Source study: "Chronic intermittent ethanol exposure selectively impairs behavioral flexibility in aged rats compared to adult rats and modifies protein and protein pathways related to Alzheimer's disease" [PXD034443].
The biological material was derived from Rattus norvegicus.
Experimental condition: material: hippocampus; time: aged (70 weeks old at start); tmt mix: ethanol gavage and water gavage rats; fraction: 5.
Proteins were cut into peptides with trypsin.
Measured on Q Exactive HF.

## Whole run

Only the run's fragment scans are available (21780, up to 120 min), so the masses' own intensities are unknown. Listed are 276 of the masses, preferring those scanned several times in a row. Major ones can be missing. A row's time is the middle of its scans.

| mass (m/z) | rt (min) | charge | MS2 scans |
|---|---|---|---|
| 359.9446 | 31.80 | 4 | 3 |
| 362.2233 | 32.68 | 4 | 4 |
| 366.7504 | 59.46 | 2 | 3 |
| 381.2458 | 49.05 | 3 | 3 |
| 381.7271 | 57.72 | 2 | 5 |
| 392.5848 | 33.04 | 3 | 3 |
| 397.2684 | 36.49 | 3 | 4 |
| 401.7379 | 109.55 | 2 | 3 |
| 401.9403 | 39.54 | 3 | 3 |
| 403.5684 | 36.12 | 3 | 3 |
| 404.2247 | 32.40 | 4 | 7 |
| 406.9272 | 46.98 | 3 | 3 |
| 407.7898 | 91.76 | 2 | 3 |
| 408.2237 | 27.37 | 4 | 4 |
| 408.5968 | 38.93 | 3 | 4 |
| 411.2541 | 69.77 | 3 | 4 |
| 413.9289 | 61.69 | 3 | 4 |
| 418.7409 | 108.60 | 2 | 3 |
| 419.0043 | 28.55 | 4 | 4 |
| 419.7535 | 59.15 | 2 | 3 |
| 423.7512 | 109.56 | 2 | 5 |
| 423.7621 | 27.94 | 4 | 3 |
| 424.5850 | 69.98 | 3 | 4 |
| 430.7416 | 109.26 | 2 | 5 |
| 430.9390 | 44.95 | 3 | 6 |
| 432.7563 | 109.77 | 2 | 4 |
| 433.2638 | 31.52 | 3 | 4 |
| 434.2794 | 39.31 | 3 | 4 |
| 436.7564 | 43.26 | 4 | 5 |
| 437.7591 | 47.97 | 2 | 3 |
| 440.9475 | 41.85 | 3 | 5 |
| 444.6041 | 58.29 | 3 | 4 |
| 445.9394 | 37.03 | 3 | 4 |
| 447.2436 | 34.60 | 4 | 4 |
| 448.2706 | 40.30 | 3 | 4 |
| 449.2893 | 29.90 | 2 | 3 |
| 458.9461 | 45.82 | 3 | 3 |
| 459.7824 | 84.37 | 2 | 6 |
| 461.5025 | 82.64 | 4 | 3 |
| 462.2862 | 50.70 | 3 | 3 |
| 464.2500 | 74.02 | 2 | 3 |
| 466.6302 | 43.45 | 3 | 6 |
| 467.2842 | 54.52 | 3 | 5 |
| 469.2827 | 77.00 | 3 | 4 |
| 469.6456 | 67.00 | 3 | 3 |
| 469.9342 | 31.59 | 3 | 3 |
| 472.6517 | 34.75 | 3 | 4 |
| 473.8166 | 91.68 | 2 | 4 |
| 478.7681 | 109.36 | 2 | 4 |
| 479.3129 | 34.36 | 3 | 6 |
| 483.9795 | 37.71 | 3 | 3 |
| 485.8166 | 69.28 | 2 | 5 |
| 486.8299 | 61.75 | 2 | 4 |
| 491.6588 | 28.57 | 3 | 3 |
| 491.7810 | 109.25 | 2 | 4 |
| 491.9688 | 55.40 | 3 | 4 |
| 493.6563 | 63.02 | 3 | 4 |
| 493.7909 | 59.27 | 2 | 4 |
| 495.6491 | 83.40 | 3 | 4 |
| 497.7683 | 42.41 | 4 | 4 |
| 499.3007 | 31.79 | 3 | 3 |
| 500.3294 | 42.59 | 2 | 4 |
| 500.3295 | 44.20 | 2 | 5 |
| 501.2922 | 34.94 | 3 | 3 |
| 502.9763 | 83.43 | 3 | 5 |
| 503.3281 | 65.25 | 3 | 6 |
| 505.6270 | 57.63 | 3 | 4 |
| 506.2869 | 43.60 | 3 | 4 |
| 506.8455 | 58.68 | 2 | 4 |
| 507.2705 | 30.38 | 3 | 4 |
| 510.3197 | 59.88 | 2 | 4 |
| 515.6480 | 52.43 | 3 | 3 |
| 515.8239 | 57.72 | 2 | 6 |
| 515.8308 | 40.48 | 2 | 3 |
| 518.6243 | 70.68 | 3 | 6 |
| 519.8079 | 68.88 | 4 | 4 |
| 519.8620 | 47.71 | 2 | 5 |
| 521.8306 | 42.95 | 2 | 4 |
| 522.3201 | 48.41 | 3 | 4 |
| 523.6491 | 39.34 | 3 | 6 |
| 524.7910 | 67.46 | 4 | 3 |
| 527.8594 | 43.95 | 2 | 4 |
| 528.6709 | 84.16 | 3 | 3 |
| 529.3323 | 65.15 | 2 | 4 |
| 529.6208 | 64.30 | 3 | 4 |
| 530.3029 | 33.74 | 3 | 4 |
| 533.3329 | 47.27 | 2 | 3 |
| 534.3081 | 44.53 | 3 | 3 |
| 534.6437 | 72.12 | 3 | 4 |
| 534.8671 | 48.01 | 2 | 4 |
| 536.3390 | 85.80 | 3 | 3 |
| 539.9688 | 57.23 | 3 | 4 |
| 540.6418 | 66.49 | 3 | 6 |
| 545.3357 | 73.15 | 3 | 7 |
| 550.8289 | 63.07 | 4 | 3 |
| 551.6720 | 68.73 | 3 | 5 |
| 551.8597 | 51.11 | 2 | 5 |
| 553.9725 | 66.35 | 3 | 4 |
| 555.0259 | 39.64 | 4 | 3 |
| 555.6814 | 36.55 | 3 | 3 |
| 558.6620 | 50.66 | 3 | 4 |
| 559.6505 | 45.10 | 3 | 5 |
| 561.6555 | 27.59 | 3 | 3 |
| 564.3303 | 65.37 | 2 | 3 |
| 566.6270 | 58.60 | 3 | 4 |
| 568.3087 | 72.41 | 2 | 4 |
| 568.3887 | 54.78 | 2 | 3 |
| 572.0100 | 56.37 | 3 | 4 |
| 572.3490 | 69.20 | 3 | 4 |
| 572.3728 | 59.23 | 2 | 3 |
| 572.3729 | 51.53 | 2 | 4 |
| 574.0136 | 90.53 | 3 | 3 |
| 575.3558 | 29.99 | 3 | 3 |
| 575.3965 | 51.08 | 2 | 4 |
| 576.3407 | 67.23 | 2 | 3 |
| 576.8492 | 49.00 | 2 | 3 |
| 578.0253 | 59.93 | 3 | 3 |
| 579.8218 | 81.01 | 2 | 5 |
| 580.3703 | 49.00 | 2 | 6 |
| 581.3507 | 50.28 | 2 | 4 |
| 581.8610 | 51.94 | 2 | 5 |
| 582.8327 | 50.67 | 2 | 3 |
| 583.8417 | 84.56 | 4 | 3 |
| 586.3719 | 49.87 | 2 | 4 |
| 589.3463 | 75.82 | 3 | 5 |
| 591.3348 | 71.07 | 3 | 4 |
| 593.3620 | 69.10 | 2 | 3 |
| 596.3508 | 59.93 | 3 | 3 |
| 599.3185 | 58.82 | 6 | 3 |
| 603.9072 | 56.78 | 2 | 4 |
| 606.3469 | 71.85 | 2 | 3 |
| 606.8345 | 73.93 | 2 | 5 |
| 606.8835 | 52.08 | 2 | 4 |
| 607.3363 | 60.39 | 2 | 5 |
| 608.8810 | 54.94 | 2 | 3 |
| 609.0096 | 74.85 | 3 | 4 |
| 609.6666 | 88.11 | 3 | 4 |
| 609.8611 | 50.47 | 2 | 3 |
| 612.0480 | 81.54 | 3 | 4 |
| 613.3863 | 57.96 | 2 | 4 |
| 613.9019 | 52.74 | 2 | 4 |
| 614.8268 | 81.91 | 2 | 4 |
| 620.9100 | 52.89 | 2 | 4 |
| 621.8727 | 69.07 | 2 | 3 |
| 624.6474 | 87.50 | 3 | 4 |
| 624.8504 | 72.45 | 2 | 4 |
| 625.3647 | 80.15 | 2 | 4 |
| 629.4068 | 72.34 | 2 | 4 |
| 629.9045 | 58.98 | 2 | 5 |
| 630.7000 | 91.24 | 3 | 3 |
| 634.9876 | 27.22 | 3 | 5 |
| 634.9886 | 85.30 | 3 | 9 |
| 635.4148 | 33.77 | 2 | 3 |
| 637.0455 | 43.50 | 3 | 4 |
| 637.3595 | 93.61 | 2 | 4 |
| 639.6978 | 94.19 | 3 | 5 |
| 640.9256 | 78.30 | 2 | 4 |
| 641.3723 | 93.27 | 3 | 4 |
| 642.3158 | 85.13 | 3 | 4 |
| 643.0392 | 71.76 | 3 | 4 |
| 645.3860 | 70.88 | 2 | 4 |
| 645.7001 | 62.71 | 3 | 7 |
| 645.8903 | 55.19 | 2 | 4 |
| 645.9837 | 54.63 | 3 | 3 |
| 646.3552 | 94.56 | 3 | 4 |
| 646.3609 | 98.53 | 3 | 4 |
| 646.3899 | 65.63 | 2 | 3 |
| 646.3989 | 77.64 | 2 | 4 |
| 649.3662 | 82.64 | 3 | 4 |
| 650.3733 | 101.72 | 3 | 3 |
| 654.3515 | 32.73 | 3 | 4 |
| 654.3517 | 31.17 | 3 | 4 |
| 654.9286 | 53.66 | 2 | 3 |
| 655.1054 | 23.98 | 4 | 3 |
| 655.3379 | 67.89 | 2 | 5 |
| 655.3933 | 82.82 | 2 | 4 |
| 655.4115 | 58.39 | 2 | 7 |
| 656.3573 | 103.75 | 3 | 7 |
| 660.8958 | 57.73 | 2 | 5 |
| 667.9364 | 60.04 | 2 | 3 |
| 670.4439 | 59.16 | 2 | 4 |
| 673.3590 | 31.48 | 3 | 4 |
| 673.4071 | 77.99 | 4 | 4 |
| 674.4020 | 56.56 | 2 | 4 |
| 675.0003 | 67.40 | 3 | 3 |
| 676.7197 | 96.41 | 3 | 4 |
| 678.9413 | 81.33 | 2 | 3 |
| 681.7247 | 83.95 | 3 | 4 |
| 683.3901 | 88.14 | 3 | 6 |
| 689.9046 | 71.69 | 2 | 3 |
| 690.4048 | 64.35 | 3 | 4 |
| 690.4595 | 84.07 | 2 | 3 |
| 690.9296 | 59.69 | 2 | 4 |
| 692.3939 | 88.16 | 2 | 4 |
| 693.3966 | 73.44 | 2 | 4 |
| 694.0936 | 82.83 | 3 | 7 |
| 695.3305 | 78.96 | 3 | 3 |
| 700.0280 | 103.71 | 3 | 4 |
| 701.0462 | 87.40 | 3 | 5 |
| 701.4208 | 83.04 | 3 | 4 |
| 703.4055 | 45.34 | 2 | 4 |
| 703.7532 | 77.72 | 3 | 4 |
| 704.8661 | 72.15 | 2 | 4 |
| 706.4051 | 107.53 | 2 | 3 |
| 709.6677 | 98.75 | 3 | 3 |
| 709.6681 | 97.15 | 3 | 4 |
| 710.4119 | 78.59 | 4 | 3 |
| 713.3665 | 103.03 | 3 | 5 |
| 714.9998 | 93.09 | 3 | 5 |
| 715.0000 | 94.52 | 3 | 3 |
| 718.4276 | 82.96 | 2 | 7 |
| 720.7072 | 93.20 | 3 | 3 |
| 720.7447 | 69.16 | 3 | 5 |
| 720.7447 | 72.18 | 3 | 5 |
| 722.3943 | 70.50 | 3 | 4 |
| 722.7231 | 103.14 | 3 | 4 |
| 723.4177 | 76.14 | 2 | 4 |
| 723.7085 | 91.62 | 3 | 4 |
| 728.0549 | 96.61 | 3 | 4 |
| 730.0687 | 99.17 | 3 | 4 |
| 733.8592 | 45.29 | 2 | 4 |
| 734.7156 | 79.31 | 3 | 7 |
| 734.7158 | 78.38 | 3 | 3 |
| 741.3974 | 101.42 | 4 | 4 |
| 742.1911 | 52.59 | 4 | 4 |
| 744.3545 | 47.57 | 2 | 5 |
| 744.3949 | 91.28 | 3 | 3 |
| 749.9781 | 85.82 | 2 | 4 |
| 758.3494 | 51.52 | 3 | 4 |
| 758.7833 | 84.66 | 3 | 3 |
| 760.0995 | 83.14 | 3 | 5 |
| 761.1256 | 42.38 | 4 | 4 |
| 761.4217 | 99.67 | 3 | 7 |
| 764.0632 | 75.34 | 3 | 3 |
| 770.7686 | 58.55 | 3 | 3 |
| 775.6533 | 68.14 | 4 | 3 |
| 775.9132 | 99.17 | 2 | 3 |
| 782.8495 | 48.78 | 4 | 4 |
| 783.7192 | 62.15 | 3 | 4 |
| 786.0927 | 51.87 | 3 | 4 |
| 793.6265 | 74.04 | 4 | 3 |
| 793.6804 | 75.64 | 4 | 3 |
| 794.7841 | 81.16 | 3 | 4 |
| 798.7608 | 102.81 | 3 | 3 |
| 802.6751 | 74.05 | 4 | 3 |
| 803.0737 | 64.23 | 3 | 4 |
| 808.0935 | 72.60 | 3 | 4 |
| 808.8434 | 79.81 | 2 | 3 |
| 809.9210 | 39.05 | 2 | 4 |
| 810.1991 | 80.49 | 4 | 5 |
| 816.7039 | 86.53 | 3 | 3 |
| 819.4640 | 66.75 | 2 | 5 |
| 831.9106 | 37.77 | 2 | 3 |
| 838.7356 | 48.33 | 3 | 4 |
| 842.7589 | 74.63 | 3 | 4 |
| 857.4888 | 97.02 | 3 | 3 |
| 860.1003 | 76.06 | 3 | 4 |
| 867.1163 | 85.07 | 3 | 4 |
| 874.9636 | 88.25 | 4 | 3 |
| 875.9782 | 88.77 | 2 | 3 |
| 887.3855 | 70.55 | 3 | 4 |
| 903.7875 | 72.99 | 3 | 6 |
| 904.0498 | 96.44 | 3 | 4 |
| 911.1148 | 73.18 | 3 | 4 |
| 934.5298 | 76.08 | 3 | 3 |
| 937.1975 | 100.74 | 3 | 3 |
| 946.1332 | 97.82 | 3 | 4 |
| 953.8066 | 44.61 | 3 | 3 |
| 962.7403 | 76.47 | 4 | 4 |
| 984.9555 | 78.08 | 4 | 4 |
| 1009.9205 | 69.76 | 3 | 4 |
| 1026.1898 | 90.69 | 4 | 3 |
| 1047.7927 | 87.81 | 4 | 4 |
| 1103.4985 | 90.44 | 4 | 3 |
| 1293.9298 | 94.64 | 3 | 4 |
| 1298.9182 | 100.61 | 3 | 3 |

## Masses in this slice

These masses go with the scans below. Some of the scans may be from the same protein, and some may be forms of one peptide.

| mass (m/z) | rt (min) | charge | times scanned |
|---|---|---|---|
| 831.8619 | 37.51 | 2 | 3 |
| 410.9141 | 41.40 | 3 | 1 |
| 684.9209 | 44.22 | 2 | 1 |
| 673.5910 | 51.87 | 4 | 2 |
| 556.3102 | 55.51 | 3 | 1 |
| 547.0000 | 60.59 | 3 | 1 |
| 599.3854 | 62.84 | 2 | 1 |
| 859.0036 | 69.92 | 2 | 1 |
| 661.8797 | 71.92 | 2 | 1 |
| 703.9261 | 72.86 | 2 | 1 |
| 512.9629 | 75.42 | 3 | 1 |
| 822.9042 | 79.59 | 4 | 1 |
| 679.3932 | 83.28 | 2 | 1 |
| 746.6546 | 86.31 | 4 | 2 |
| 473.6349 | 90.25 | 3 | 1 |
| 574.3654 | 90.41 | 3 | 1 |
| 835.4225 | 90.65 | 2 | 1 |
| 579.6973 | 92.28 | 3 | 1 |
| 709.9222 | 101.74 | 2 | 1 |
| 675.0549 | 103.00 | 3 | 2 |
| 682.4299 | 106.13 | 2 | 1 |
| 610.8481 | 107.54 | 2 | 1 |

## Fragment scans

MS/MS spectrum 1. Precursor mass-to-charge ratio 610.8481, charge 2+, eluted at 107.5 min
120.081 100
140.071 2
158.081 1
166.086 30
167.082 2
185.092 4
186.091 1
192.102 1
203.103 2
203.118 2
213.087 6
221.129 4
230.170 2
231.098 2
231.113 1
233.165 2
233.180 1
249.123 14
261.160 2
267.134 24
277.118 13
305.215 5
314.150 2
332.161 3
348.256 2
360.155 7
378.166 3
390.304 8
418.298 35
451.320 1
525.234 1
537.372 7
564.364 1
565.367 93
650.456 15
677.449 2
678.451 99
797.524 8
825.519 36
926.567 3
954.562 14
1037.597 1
Sequence: [TMTpro]-LFIFETF
Match confidence: 0.99
Alternatives: -
Fragment assignments:
- 166.086: y1 +F
- 267.134: y2 +T
- 418.298: b1 +[TMTpro]-L
- 565.367: b2 +F
- 678.451: b3 +I
- 825.519: b4 +F
- 954.562: b5 +E
- 249.123: y2-H2O
- 378.166: y3-H2O
- 525.234: y4-H2O
- 1037.597: b6-H2O
- 390.304: a1
- 537.372: a2
- 650.456: a3
- 797.524: a4
- 926.567: a5
- 203.103: int ET-CO
- 213.087: int ET-H2O
- 231.098: int ET
- 233.165: int FI-CO
- 261.160: int FI
- 277.118: int FE
- 120.081: F immonium
- 305.215: whole tag

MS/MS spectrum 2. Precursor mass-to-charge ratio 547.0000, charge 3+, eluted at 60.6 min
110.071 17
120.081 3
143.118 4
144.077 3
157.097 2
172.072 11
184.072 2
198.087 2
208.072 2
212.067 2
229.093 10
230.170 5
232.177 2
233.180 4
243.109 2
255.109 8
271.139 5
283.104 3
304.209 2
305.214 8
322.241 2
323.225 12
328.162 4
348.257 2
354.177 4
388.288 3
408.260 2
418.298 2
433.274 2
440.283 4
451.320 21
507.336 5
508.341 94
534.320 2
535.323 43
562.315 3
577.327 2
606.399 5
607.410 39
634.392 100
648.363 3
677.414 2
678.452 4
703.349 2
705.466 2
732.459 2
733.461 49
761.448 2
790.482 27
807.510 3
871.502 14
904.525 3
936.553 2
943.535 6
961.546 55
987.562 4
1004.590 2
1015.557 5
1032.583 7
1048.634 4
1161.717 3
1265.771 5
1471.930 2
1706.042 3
Sequence: [TMTpro]-MVVVGNGAVGK[TMTpro]
Match confidence: 0.99
Alternatives: -
Fragment assignments:
- 451.320: y1 +K[TMTpro]
- 508.341: y2 +G
- 607.410: y3 +V
- 304.209: y3^2+
- 678.452: y4 +A
- 535.323: b2 +[TMTpro]-MV
- 634.392: b3 +V
- 733.461: b4 +V
- 790.482: b5 +G
- 904.525: b6 +N
- 961.546: b7 +G
- 1032.583: b8 +A
- 943.535: b7-H2O
- 1015.557: b8-NH3
- 408.260: a1
- 606.399: a3
- 705.466: a4
- 1004.590: a8
- 144.077: int GN-CO
- 157.097: int VG
- 172.072: int GN
- 229.093: int GNG
- 243.109: int NGA
- 271.139: int VGN
- 328.162: int VGNG
- 305.214: whole tag

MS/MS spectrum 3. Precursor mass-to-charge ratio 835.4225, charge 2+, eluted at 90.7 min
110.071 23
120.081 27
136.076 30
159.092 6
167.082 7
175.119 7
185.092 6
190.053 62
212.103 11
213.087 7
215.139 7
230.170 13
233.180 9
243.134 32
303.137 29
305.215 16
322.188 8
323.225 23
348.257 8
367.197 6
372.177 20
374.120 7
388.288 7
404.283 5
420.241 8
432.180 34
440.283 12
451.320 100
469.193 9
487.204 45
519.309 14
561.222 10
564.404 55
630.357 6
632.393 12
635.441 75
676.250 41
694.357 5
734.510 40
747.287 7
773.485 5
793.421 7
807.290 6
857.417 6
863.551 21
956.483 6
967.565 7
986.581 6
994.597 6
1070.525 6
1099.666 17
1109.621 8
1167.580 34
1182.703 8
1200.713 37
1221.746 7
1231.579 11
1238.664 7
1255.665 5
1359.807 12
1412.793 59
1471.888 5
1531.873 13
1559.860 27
Sequence: [Acetyl]-M[Oxidation]LEEDMEVAIK[TMTpro]
Match confidence: 0.99
Alternatives: -
Fragment assignments:
- 451.320: y1 +K[TMTpro]
- 564.404: y2 +I
- 635.441: y3 +A
- 734.510: y4 +V
- 863.551: y5 +E
- 994.597: y6 +M
- 1109.621: y7 +D
- 1238.664: y8 +E
- 190.053: b1 +[Acetyl]-M[Oxidation]
- 303.137: b2 +L
- 432.180: b3 +E
- 561.222: b4 +E
- 676.250: b5 +D
- 807.290: b6 +M
- 215.139: int LE-CO
- 243.134: int LE
- 372.177: int LEE
- 374.120: int EED
- 487.204: int LEED
- 305.215: whole tag

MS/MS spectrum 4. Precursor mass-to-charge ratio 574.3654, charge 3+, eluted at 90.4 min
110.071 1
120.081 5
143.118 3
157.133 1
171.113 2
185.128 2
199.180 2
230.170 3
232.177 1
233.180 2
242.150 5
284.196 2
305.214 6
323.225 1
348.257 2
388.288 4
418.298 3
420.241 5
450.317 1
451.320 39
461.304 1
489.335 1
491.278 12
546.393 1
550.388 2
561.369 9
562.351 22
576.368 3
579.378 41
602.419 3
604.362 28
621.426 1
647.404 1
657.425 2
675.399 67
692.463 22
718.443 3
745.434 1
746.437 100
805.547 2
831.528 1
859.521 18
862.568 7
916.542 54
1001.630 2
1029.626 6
Sequence: [TMTpro]-DAIAALGLLQK[TMTpro]
Match confidence: 0.99
Alternatives: -
Fragment assignments:
- 451.320: y1 +K[TMTpro]
- 579.378: y2 +Q
- 692.463: y3 +L
- 805.547: y4 +L
- 862.568: y5 +G
- 420.241: b1 +[TMTpro]-D
- 491.278: b2 +A
- 604.362: b3 +I
- 675.399: b4 +A
- 746.437: b5 +A
- 859.521: b6 +L
- 916.542: b7 +G
- 1029.626: b8 +L
- 561.369: y2-H2O
- 562.351: y2-NH3
- 576.368: a3
- 647.404: a4
- 718.443: a5
- 831.528: a6
- 1001.630: a8
- 143.118: int LG-CO
- 157.133: int AI-CO
- 171.113: int LG
- 185.128: int AI
- 242.150: int LQ
- 284.196: int LGL
- 305.214: whole tag

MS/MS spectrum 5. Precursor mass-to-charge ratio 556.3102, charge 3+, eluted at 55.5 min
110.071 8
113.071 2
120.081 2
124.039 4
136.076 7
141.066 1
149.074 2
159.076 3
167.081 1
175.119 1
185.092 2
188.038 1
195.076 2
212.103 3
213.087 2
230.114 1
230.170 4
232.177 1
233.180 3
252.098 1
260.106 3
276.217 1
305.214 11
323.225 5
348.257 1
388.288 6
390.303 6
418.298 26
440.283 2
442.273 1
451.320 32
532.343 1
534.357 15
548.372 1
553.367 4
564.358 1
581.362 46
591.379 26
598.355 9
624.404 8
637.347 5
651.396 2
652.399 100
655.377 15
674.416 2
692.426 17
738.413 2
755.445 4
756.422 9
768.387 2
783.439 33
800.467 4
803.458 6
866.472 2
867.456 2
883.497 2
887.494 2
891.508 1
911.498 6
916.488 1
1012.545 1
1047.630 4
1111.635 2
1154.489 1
Sequence: [TMTpro]-LYAMQTGM[Oxidation]K[TMTpro]
Match confidence: 0.99
Alternatives: -
Fragment assignments:
- 451.320: y1 +K[TMTpro]
- 598.355: y2 +M[Oxidation]
- 655.377: y3 +G
- 756.422: y4 +T
- 418.298: b1 +[TMTpro]-L
- 581.362: b2 +Y
- 652.399: b3 +A
- 783.439: b4 +M
- 911.498: b5 +Q
- 1012.545: b6 +T
- 534.357: y2-CH4SO
- 591.379: y3-CH4SO
- 692.426: y4-CH4SO
- 738.413: y4-H2O
- 866.472: y5-H2O
- 867.456: y5-NH3
- 390.303: a1
- 553.367: a2
- 624.404: a3
- 755.445: a4
- 141.066: int TG-H2O
- 159.076: int TG
- 212.103: int QT-H2O
- 230.114: int QT
- 260.106: int MQ
- 136.076: Y immonium
- 305.214: whole tag

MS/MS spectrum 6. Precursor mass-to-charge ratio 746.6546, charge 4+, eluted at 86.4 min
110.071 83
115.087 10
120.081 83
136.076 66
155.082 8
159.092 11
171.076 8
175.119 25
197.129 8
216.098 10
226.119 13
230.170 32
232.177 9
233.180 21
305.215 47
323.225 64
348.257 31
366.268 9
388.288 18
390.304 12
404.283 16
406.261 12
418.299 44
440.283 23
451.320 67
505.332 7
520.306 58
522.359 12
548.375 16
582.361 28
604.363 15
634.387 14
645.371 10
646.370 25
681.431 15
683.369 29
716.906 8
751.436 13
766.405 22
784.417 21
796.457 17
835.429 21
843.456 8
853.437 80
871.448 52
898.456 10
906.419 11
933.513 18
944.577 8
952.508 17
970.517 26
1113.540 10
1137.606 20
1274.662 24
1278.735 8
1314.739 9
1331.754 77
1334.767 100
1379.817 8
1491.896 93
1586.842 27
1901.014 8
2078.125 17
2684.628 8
Sequence: [TMTpro]-TNYTSVLTNVGAALHGFHDVMK[TMTpro]
Match confidence: 0.99
Alternatives: -
Fragment assignments:
- 451.320: y1 +K[TMTpro]
- 582.361: y2 +M
- 681.431: y3 +V
- 796.457: y4 +D
- 933.513: y5 +H
- 1137.606: y7 +GF
- 1274.662: y8 +H
- 1586.842: y12
- 843.456: y13^2+ +V
- 1901.014: y15 +TN
- 406.261: b1 +[TMTpro]-T
- 520.306: b2 +N
- 683.369: b3 +Y
- 784.417: b4 +T
- 871.448: b5 +S
- 970.517: b6 +V
- 952.508: b16^2+
- 766.405: b4-H2O
- 853.437: b5-H2O
- 216.098: int TN
- 110.071: H immonium
- 120.081: F immonium
- 136.076: Y immonium
- 305.215: whole tag

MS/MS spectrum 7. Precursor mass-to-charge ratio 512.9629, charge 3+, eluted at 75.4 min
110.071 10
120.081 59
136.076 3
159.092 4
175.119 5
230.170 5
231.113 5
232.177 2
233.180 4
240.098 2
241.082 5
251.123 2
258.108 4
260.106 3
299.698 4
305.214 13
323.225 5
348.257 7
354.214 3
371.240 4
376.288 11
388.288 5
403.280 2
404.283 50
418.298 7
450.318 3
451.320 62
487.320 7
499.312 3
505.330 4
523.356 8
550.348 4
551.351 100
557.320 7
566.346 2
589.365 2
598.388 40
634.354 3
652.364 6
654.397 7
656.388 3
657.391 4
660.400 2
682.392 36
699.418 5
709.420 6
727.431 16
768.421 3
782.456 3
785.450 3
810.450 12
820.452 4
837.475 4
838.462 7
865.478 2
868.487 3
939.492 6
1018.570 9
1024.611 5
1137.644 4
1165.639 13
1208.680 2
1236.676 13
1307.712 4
Sequence: [TMTpro]-VFMQEFK[TMTpro]
Match confidence: 0.99
Alternatives: -
Fragment assignments:
- 451.320: y1 +K[TMTpro]
- 598.388: y2 +F
- 299.698: y2^2+
- 727.431: y3 +E
- 404.283: b1 +[TMTpro]-V
- 551.351: b2 +F
- 682.392: b3 +M
- 810.450: b4 +Q
- 939.492: b5 +E
- 709.420: y3-H2O
- 837.475: y4-H2O
- 838.462: y4-NH3
- 376.288: a1
- 523.356: a2
- 654.397: a3
- 782.456: a4
- 240.098: int QE-H2O
- 258.108: int QE
- 260.106: int MQ
- 120.081: F immonium
- 305.214: whole tag

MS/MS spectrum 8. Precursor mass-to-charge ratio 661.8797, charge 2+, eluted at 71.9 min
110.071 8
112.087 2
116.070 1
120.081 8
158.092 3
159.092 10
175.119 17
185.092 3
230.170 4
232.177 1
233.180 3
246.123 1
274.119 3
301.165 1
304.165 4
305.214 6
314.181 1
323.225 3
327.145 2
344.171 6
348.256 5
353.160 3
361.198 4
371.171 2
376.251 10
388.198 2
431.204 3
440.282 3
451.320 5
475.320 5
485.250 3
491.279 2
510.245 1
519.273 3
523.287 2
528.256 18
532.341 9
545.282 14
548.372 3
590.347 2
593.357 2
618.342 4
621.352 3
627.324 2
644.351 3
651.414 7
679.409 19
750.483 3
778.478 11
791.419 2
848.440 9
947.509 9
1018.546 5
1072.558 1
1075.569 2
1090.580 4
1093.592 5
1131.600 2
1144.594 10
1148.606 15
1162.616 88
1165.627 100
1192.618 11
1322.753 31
Sequence: [TMTpro]-AVGFVPSWR
Match confidence: 0.99
Alternatives: -
Fragment assignments:
- 175.119: y1 +R
- 361.198: y2 +W
- 545.282: y4 +PS
- 644.351: y5 +V
- 791.419: y6 +F
- 848.440: y7 +G
- 947.509: y8 +V
- 376.251: b1 +[TMTpro]-A
- 475.320: b2 +V
- 532.341: b3 +G
- 679.409: b4 +F
- 778.478: b5 +V
- 158.092: y1-NH3
- 344.171: y2-NH3
- 431.204: y3-NH3
- 528.256: y4-NH3
- 627.324: y5-NH3
- 348.256: a1
- 651.414: a4
- 750.483: a5
- 1322.753: p
- 304.165: int VGF
- 353.160: int PSW-H2O
- 371.171: int PSW
- 112.087: R-NH3 immonium
- 120.081: F immonium
- 159.092: W immonium
- 305.214: whole tag

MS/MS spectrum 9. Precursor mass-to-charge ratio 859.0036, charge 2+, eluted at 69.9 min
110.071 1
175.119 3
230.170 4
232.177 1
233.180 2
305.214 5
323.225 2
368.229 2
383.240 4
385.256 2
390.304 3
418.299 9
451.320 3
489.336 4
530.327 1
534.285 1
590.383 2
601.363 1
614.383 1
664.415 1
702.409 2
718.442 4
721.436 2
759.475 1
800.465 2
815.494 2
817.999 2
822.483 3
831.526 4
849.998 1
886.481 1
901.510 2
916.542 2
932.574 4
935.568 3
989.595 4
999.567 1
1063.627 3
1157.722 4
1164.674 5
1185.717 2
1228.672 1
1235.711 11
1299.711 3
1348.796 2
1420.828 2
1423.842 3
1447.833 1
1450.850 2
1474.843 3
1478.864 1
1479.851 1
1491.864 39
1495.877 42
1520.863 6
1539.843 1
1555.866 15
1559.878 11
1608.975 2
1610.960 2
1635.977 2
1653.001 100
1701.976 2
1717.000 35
Sequence: [TMTpro]-LATQLTGPVM[Oxidation]PIR
Match confidence: 0.90
Alternatives: -
Fragment assignments:
- 175.119: y1 +R
- 385.256: y3 +PI
- 886.481: y8
- 999.567: y9 +L
- 1228.672: y11 +TQ
- 1299.711: y12 +A
- 418.299: b1 +[TMTpro]-L
- 489.336: b2 +A
- 590.383: b3 +T
- 718.442: b4 +Q
- 831.526: b5 +L
- 932.574: b6 +T
- 989.595: b7 +G
- 1185.717: b9 +PV
- 368.229: y3-NH3
- 664.415: y6-CH4SO
- 721.436: y7-CH4SO
- 822.483: y8-CH4SO
- 935.568: y9-CH4SO
- 1063.627: y10-CH4SO
- 1164.674: y11-CH4SO
- 1235.711: y12-CH4SO
- 390.304: a1
- 1157.722: a9
- 849.998: p-H2O^2+
- 1717.000: p
- 305.214: whole tag

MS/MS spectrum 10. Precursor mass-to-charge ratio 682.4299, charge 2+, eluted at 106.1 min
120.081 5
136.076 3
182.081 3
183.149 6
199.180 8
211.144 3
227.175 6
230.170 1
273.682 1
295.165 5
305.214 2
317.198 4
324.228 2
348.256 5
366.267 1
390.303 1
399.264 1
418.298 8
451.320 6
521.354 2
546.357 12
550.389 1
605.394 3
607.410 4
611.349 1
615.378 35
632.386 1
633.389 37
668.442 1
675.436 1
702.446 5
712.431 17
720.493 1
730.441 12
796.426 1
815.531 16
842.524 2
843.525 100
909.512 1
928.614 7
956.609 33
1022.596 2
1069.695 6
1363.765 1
Sequence: [TMTpro]-LQSPIILLY
Match confidence: 0.99
Alternatives: -
Fragment assignments:
- 182.081: y1 +Y
- 295.165: y2 +L
- 418.298: b1 +[TMTpro]-L
- 546.357: b2 +Q
- 633.389: b3 +S
- 730.441: b4 +P
- 843.525: b5 +I
- 956.609: b6 +I
- 1069.695: b7 +L
- 615.378: b3-H2O
- 712.431: b4-H2O
- 390.303: a1
- 605.394: a3
- 702.446: a4
- 815.531: a5
- 928.614: a6
- 183.149: int PI-CO
- 199.180: int II-CO
- 211.144: int PI
- 227.175: int II
- 324.228: int PII
- 136.076: Y immonium
- 305.214: whole tag

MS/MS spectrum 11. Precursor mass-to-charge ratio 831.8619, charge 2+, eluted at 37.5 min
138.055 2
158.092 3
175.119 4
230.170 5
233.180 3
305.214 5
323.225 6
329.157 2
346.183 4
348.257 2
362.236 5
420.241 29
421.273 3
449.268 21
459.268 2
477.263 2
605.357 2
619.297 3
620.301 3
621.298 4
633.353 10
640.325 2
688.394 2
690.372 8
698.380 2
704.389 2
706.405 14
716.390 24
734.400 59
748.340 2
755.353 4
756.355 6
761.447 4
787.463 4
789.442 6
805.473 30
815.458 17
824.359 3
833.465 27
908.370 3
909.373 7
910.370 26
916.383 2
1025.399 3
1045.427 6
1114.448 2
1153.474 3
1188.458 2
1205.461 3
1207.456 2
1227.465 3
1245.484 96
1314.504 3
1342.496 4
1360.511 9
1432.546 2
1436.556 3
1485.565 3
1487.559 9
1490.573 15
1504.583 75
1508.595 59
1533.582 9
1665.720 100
Sequence: [TMTpro]-N[Deamidated]GYDC[Carbamidomethyl]EC[Carbamidomethyl]LGGGR
Match confidence: 0.90
Alternatives: -
Fragment assignments:
- 175.119: y1 +R
- 346.183: y4 +GGG
- 459.268: y5 +L
- 619.297: y6 +C[Carbamidomethyl]
- 748.340: y7 +E
- 908.370: y8 +C[Carbamidomethyl]
- 420.241: b1 +[TMTpro]-N[Deamidated]
- 477.263: b2 +G
- 640.325: b3 +Y
- 755.353: b4 +D
- 158.092: y1-NH3
- 329.157: y4-NH3
- 449.268: a2
- 305.214: whole tag

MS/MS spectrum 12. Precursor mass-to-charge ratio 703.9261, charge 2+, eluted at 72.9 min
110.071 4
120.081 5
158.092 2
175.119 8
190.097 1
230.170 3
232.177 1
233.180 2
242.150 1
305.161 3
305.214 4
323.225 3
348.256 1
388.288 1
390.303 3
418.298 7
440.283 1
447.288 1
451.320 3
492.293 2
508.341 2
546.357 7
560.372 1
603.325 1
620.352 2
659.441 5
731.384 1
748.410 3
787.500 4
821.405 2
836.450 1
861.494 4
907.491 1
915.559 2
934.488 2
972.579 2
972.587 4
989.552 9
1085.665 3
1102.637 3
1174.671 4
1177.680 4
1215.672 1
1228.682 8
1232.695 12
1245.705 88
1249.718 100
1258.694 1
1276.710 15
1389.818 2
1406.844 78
Sequence: [TMTpro]-LQLQQGLFR
Match confidence: 0.99
Alternatives: -
Fragment assignments:
- 175.119: y1 +R
- 492.293: y4 +GLF
- 620.352: y5 +Q
- 748.410: y6 +Q
- 861.494: y7 +L
- 989.552: y8 +Q
- 418.298: b1 +[TMTpro]-L
- 546.357: b2 +Q
- 659.441: b3 +L
- 787.500: b4 +Q
- 915.559: b5 +Q
- 972.579: b6 +G
- 1085.665: b7 +L
- 158.092: y1-NH3
- 305.161: y2-NH3
- 603.325: y5-NH3
- 731.384: y6-NH3
- 390.303: a1
- 1406.844: p
- 120.081: F immonium
- 305.214: whole tag

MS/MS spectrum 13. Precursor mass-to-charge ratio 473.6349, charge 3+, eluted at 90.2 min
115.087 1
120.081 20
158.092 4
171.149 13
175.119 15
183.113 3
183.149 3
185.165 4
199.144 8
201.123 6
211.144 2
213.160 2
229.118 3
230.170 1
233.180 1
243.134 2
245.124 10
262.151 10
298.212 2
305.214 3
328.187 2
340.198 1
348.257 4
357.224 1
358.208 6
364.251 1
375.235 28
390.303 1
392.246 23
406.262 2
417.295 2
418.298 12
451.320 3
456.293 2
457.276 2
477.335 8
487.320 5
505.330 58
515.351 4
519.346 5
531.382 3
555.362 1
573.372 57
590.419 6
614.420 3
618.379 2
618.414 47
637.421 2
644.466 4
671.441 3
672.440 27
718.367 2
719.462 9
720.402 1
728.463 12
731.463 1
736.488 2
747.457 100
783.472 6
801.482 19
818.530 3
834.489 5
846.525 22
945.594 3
Sequence: [TMTpro]-SLLEVVVLSR
Match confidence: 0.99
Alternatives: -
Fragment assignments:
- 175.119: y1 +R
- 262.151: y2 +S
- 375.235: y3 +L
- 573.372: y5 +VV
- 672.440: y6 +V
- 801.482: y7 +E
- 392.246: b1 +[TMTpro]-S
- 505.330: b2 +L
- 618.414: b3 +L
- 747.457: b4 +E
- 846.525: b5 +V
- 945.594: b6 +V
- 158.092: y1-NH3
- 245.124: y2-NH3
- 357.224: y3-H2O
- 358.208: y3-NH3
- 456.293: y4-H2O
- 457.276: y4-NH3
- 555.362: y5-H2O
- 783.472: y7-H2O
- 487.320: b2-H2O
- 364.251: a1
- 477.335: a2
- 590.419: a3
- 719.462: a4
- 818.530: a5
- 171.149: int VV-CO
- 183.113: int LS-H2O
- 185.165: int VL-CO
- 199.144: int VV
- 201.123: int LS
- 213.160: int VL
- 229.118: int EV
- 243.134: int LE
- 298.212: int VVV
- 328.187: int EVV
- 305.214: whole tag

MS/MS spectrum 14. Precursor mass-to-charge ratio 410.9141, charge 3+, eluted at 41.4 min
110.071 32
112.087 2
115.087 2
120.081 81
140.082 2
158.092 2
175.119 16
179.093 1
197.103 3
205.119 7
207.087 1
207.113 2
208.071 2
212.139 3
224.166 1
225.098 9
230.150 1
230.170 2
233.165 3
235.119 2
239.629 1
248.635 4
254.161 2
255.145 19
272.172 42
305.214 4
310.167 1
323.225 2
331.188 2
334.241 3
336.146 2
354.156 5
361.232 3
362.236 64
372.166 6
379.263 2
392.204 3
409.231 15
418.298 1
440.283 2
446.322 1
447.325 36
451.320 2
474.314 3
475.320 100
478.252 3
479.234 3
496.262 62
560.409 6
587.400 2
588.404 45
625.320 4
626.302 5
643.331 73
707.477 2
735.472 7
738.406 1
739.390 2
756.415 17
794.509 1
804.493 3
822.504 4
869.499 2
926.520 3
Sequence: [TMTpro]-GILFSHPR
Match confidence: 0.99
Alternatives: -
Fragment assignments:
- 175.119: y1 +R
- 272.172: y2 +P
- 409.231: y3 +H
- 205.119: y3^2+
- 496.262: y4 +S
- 248.635: y4^2+
- 643.331: y5 +F
- 756.415: y6 +L
- 869.499: y7 +I
- 362.236: b1 +[TMTpro]-G
- 475.320: b2 +I
- 588.404: b3 +L
- 735.472: b4 +F
- 822.504: b5 +S
- 158.092: y1-NH3
- 254.161: y2-H2O
- 255.145: y2-NH3
- 392.204: y3-NH3
- 478.252: y4-H2O
- 479.234: y4-NH3
- 239.629: y4-H2O^2+
- 625.320: y5-H2O
- 626.302: y5-NH3
- 738.406: y6-H2O
- 739.390: y6-NH3
- 804.493: b5-H2O
- 334.241: a1
- 447.325: a2
- 560.409: a3
- 707.477: a4
- 794.509: a5
- 197.103: int SH-CO
- 207.087: int SH-H2O
- 225.098: int SH
- 235.119: int HP
- 354.156: int FSH-H2O
- 372.166: int FSH
- 110.071: H immonium
- 112.087: R-NH3 immonium
- 120.081: F immonium
- 305.214: whole tag

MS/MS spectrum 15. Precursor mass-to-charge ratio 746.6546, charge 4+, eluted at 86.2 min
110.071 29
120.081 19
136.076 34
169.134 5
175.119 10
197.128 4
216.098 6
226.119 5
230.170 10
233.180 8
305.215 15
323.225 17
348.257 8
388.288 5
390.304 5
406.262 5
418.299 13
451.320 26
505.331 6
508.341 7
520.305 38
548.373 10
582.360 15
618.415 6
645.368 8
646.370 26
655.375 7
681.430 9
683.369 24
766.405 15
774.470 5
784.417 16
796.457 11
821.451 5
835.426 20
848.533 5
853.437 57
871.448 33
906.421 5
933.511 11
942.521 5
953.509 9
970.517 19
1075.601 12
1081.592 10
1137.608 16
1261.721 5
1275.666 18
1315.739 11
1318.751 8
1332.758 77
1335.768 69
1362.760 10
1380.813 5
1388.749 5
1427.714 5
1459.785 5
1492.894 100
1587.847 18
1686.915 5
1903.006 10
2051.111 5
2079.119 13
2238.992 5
Same precursor as scan 6 and at about the same time. The peaks in common include scan 6's b5, b6, y1, y2, y3, y4, y5 and y7.
Sequence: [TMTpro]-TNYTSVLTNVGAALHGFHDVMK[TMTpro]
Match confidence: 0.99
Alternatives: -
Fragment assignments:
- 451.320: y1 +K[TMTpro]
- 582.360: y2 +M
- 681.430: y3 +V
- 796.457: y4 +D
- 933.511: y5 +H
- 1137.608: y7 +GF
- 406.262: b1 +[TMTpro]-T
- 520.305: b2 +N
- 683.369: b3 +Y
- 784.417: b4 +T
- 871.448: b5 +S
- 970.517: b6 +V
- 766.405: b4-H2O
- 853.437: b5-H2O
- 655.375: a3
- 942.521: a6
- 110.071: H immonium
- 120.081: F immonium
- 136.076: Y immonium
- 305.215: whole tag

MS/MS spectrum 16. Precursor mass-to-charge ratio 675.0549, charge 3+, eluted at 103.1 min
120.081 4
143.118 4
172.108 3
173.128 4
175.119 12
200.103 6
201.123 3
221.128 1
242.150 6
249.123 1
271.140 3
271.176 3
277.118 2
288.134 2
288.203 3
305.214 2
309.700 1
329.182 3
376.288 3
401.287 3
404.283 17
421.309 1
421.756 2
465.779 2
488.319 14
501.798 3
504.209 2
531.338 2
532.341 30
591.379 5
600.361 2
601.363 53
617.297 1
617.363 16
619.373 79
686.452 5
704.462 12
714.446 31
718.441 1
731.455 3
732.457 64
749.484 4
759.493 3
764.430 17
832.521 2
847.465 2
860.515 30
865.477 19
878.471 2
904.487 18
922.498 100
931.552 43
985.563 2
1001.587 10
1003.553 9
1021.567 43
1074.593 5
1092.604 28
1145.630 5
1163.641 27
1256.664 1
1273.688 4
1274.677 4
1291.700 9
Sequence: [TMTpro]-VQSLQAAVGTFESILR
Match confidence: 0.99
Alternatives: -
Fragment assignments:
- 175.119: y1 +R
- 288.203: y2 +L
- 401.287: y3 +I
- 488.319: y4 +S
- 617.363: y5 +E
- 764.430: y6 +F
- 865.477: y7 +T
- 922.498: y8 +G
- 1021.567: y9 +V
- 1092.604: y10 +A
- 1163.641: y11 +A
- 1291.700: y12 +Q
- 404.283: b1 +[TMTpro]-V
- 532.341: b2 +Q
- 619.373: b3 +S
- 732.457: b4 +L
- 860.515: b5 +Q
- 931.552: b6 +A
- 271.176: y2-NH3
- 847.465: y7-H2O
- 904.487: y8-H2O
- 1003.553: y9-H2O
- 1074.593: y10-H2O
- 1145.630: y11-H2O
- 1273.688: y12-H2O
- 1274.677: y12-NH3
- 601.363: b3-H2O
- 714.446: b4-H2O
- 985.563: b7-NH3
- 376.288: a1
- 591.379: a3
- 704.462: a4
- 832.521: a5
- 172.108: int QA-CO
- 173.128: int SL-CO
- 200.103: int QA
- 201.123: int SL
- 221.128: int TF-CO
- 242.150: int LQ
- 249.123: int TF
- 271.140: int QAA
- 277.118: int FE
- 329.182: int QSL
- 120.081: F immonium
- 305.214: whole tag

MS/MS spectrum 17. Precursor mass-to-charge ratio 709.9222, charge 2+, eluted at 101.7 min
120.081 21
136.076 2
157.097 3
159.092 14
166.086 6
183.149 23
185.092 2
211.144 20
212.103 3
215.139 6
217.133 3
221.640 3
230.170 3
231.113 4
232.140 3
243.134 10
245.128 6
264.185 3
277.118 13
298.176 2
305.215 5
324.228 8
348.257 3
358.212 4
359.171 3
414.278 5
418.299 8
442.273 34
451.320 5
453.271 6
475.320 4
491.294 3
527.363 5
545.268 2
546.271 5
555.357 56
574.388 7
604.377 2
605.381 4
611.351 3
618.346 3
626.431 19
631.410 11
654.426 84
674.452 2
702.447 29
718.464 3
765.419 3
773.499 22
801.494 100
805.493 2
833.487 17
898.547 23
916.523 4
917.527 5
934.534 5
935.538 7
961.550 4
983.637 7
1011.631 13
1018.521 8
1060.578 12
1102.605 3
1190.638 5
Sequence: [TMTpro]-HLVFPLLEF
Match confidence: 0.99
Alternatives: -
Fragment assignments:
- 166.086: y1 +F
- 618.346: y5
- 765.419: y6 +F
- 442.273: b1 +[TMTpro]-H
- 555.357: b2 +L
- 654.426: b3 +V
- 801.494: b4 +F
- 898.547: b5 +P
- 1011.631: b6 +L
- 277.118: y2-H2O
- 414.278: a1
- 527.363: a2
- 626.431: a3
- 773.499: a4
- 983.637: a6
- 183.149: int PL-CO
- 211.144: int PL
- 215.139: int LE-CO
- 217.133: int FP-CO
- 243.134: int LE
- 245.128: int FP
- 324.228: int PLL
- 358.212: int FPL
- 453.271: int PLLE
- 120.081: F immonium
- 305.215: whole tag

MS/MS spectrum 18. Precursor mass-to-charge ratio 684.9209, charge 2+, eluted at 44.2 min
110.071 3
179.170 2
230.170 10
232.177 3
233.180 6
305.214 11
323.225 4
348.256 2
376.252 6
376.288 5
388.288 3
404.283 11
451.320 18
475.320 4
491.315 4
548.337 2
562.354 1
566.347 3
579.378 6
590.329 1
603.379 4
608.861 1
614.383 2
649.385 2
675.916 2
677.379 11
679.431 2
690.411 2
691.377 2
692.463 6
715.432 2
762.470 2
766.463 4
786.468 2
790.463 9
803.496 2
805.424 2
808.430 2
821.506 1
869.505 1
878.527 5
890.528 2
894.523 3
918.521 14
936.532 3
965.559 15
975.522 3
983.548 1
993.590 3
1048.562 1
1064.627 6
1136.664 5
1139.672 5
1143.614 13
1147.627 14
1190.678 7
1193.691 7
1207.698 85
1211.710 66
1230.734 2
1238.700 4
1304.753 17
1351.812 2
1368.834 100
Sequence: [TMTpro]-VSGELQK[TMTpro]
Match confidence: 0.99
Alternatives: -
Fragment assignments:
- 451.320: y1 +K[TMTpro]
- 579.378: y2 +Q
- 692.463: y3 +L
- 821.506: y4 +E
- 878.527: y5 +G
- 965.559: y6 +S
- 404.283: b1 +[TMTpro]-V
- 491.315: b2 +S
- 548.337: b3 +G
- 677.379: b4 +E
- 790.463: b5 +L
- 918.521: b6 +Q
- 562.354: y2-NH3
- 803.496: y4-H2O
- 376.288: a1
- 649.385: a4
- 762.470: a5
- 890.528: a6
- 675.916: p-H2O^2+
- 1368.834: p
- 305.214: whole tag

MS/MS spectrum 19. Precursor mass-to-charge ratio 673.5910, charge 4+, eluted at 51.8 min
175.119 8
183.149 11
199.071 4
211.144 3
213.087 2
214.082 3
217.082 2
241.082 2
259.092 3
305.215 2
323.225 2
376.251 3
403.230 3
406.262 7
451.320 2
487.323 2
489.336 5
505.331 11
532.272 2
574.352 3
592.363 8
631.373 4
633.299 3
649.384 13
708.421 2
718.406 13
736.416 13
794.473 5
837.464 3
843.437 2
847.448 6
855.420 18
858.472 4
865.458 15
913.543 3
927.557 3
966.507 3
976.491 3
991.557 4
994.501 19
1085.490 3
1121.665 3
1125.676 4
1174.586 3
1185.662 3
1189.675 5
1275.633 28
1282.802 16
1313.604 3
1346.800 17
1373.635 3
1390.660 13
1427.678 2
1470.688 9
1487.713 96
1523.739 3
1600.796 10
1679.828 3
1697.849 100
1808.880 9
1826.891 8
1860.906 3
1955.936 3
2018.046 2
Sequence: [TMTpro]-TVSGSEEPLPDTYRPPEEVER
Match confidence: 0.99
Alternatives: -
Fragment assignments:
- 175.119: y1 +R
- 403.230: y3 +VE
- 532.272: y4 +E
- 855.420: y7 +PPE
- 1174.586: y9 +YR
- 1275.633: y10 +T
- 1390.660: y11 +D
- 1487.713: y12 +P
- 1600.796: y13 +L
- 1697.849: y14 +P
- 1826.891: y15 +E
- 1955.936: y16 +E
- 406.262: b1 +[TMTpro]-T
- 505.331: b2 +V
- 592.363: b3 +S
- 649.384: b4 +G
- 736.416: b5 +S
- 865.458: b6 +E
- 994.501: b7 +E
- 1373.635: y11-NH3
- 1470.688: y12-NH3
- 1679.828: y14-H2O
- 1808.880: y15-H2O
- 1085.490: y19-NH3^2+
- 487.323: b2-H2O
- 574.352: b3-H2O
- 631.373: b4-H2O
- 718.406: b5-H2O
- 847.448: b6-H2O
- 976.491: b7-H2O
- 708.421: a5
- 837.464: a6
- 966.507: a7
- 183.149: int PL-CO
- 199.071: int SE-H2O
- 211.144: int PL
- 213.087: int PD
- 217.082: int SE
- 241.082: int EE-H2O
- 259.092: int EE
- 633.299: int PDTYR
- 305.215: whole tag

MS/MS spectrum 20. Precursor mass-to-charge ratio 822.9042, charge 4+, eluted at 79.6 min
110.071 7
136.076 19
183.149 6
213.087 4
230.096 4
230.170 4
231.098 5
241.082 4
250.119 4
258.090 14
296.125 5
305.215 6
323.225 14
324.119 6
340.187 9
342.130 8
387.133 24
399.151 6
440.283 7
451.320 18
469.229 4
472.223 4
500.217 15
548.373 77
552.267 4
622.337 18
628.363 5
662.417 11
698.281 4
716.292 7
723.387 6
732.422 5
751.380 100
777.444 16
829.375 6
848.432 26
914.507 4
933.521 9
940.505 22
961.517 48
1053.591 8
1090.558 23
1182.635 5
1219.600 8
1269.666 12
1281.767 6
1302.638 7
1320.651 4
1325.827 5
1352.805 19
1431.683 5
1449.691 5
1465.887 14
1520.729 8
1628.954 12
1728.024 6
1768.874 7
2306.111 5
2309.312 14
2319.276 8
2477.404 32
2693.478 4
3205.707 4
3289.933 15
Sequence: [TMTpro]-TTDEPIEETEAPC[Carbamidomethyl]EISELYDNPK[TMTpro]
Match confidence: 0.99
Alternatives: -
Fragment assignments:
- 451.320: y1 +K[TMTpro]
- 548.373: y2 +P
- 662.417: y3 +N
- 777.444: y4 +D
- 940.505: y5 +Y
- 1053.591: y6 +L
- 1182.635: y7 +E
- 1269.666: y8 +S
- 1768.874: y12
- 622.337: b3 +[TMTpro]-TTD
- 751.380: b4 +E
- 848.432: b5 +P
- 961.517: b6 +I
- 1090.558: b7 +E
- 1219.600: b8 +E
- 1320.651: b9 +T
- 1449.691: b10 +E
- 1520.729: b11 +A
- 1302.638: b9-H2O
- 1431.683: b10-H2O
- 723.387: a4
- 933.521: a6
- 213.087: int ET-H2O
- 230.096: int PC[Carbamidomethyl]-CO
- 231.098: int ET
- 258.090: int PC[Carbamidomethyl]
- 324.119: int DEP-H2O
- 340.187: int EPI
- 342.130: int DEP
- 387.133: int PC[Carbamidomethyl]E
- 469.229: int EPIE
- 500.217: int PC[Carbamidomethyl]EI
- 716.292: int PC[Carbamidomethyl]EISE
- 136.076: Y immonium
- 305.215: whole tag

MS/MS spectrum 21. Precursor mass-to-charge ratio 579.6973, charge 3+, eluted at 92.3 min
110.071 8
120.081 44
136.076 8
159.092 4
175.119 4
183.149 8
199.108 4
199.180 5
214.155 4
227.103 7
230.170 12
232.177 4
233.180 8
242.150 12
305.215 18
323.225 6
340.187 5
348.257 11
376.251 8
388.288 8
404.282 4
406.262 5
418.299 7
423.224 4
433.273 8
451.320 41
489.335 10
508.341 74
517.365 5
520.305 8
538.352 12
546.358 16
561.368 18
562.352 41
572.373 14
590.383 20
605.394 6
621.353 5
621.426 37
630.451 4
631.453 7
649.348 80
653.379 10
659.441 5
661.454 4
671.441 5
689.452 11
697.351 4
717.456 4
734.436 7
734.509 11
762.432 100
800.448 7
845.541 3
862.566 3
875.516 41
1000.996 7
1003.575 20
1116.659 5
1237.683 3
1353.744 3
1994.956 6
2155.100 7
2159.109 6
Sequence: [TMTpro]-TNELLQLIGK[TMTpro]
Match confidence: 0.99
Alternatives: -
Fragment assignments:
- 451.320: y1 +K[TMTpro]
- 508.341: y2 +G
- 621.426: y3 +I
- 734.509: y4 +L
- 862.566: y5 +Q
- 406.262: b1 +[TMTpro]-T
- 520.305: b2 +N
- 649.348: b3 +E
- 762.432: b4 +L
- 875.516: b5 +L
- 1003.575: b6 +Q
- 1116.659: b7 +L
- 845.541: y5-NH3
- 621.353: a3
- 734.436: a4
- 214.155: int LQ-CO
- 242.150: int LQ
- 305.215: whole tag

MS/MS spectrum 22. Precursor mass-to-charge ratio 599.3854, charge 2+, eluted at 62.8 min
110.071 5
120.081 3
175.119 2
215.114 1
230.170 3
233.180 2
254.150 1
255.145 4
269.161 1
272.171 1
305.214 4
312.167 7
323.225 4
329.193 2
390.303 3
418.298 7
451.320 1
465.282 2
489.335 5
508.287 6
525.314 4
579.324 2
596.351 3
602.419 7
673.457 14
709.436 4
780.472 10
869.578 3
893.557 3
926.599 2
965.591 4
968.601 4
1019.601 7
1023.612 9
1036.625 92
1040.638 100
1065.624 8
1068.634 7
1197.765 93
Sequence: [TMTpro]-LALAPVGPR
Match confidence: 0.99
Alternatives: -
Fragment assignments:
- 175.119: y1 +R
- 272.171: y2 +P
- 329.193: y3 +G
- 525.314: y5 +PV
- 596.351: y6 +A
- 709.436: y7 +L
- 780.472: y8 +A
- 418.298: b1 +[TMTpro]-L
- 489.335: b2 +A
- 602.419: b3 +L
- 673.457: b4 +A
- 869.578: b6 +PV
- 926.599: b7 +G
- 255.145: y2-NH3
- 312.167: y3-NH3
- 508.287: y5-NH3
- 579.324: y6-NH3
- 390.303: a1
- 1197.765: p
- 305.214: whole tag

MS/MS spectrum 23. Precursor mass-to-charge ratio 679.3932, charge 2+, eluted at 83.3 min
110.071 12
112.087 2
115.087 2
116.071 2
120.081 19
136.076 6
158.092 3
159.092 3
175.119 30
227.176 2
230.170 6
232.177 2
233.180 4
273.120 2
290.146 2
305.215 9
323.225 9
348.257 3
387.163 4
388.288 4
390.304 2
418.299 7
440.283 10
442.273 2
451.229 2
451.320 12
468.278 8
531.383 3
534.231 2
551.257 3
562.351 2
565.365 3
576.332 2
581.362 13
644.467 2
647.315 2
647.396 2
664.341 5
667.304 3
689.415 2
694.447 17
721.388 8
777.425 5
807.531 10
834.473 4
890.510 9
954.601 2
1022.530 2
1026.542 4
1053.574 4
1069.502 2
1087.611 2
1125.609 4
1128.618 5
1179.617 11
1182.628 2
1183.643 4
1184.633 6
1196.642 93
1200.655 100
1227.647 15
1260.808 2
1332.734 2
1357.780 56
Sequence: [TMTpro]-YLILFNDR
Match confidence: 0.99
Alternatives: -
Fragment assignments:
- 175.119: y1 +R
- 290.146: y2 +D
- 551.257: y4 +FN
- 664.341: y5 +L
- 777.425: y6 +I
- 890.510: y7 +L
- 468.278: b1 +[TMTpro]-Y
- 581.362: b2 +L
- 694.447: b3 +I
- 807.531: b4 +L
- 954.601: b5 +F
- 158.092: y1-NH3
- 273.120: y2-NH3
- 387.163: y3-NH3
- 534.231: y4-NH3
- 647.315: y5-NH3
- 440.283: a1
- 1357.780: p
- 112.087: R-NH3 immonium
- 120.081: F immonium
- 136.076: Y immonium
- 305.215: whole tag

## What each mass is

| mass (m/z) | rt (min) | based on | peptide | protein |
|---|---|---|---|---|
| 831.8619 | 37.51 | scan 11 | [TMTpro]-N[Deamidated]GYDC[Carbamidomethyl]EC[Carbamidomethyl]LGGGR | Phpt1 |
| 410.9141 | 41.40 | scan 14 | [TMTpro]-GILFSHPR | Prdx6 |
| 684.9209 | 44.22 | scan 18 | [TMTpro]-VSGELQK[TMTpro] | Phpt1 |
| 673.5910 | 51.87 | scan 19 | [TMTpro]-TVSGSEEPLPDTYRPPEEVER | Opalin |
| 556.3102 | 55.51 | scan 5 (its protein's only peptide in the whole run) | [TMTpro]-LYAMQTGM[Oxidation]K[TMTpro] | Vta1 (rests on one peptide) |
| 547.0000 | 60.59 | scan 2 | [TMTpro]-MVVVGNGAVGK[TMTpro] | Rab23 |
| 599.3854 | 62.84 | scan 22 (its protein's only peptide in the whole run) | [TMTpro]-LALAPVGPR | Inpp5j (rests on one peptide) |
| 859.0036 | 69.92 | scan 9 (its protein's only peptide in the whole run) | [TMTpro]-LATQLTGPVM[Oxidation]PIR | Rpl13 (rests on one peptide) |
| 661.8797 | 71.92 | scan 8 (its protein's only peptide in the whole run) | [TMTpro]-AVGFVPSWR | Usp54 (rests on one peptide) |
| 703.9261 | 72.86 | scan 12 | [TMTpro]-LQLQQGLFR | Gan |
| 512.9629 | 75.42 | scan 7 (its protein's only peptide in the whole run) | [TMTpro]-VFMQEFK[TMTpro] | Arpc2 (rests on one peptide) |
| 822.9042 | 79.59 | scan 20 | [TMTpro]-TTDEPIEETEAPC[Carbamidomethyl]EISELYDNPK[TMTpro] | Opalin |
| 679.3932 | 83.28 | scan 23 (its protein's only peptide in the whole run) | [TMTpro]-YLILFNDR | Fgd1 (rests on one peptide) |
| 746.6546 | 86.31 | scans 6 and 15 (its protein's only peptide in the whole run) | [TMTpro]-TNYTSVLTNVGAALHGFHDVMK[TMTpro] | Ppp1r21 (rests on one peptide) |
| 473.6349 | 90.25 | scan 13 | [TMTpro]-SLLEVVVLSR | Cnot1 |
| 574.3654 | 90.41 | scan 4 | [TMTpro]-DAIAALGLLQK[TMTpro] | Cnot1 |
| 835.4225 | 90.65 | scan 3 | [Acetyl]-M[Oxidation]LEEDMEVAIK[TMTpro] | Rab23 |
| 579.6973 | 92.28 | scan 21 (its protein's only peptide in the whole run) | [TMTpro]-TNELLQLIGK[TMTpro] | Traf3ip1 (rests on one peptide) |
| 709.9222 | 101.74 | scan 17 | [TMTpro]-HLVFPLLEF | Eif3e |
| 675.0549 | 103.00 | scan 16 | [TMTpro]-VQSLQAAVGTFESILR | Ckap4 |
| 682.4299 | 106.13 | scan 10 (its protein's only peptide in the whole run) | [TMTpro]-LQSPIILLY | Grin2b (rests on one peptide) |
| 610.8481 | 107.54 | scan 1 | [TMTpro]-LFIFETF | Eif3e |

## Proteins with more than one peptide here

- Scans 1 and 17: 2 peptides of Eukaryotic translation initiation factor 3 subunit E (Eif3e, Q641X8). These scans cover residues 17-25 and 338-344 of its 445 residues.
- Scans 2 and 3: 2 peptides of Ras-related protein Rab-23 (Rab23, D3ZRM5). These scans cover residues 1-22 of its 237 residues.
- Scans 4 and 13: 2 peptides of CCR4-NOT transcription complex, subunit 1 (Cnot1, G3V7M0). These scans cover residues 1641-1650 and 1654-1664 of its 2376 residues.
- Scans 11 and 18: 2 peptides of 14 kDa phosphohistidine phosphatase (Phpt1, A6JT83). These scans cover residues 59-77 of its 124 residues.
- Scans 19 and 20: 2 peptides of Opalin (Opalin, A0ABK0LHC2). These scans cover residues 107-129 and 156-176 of its 190 residues.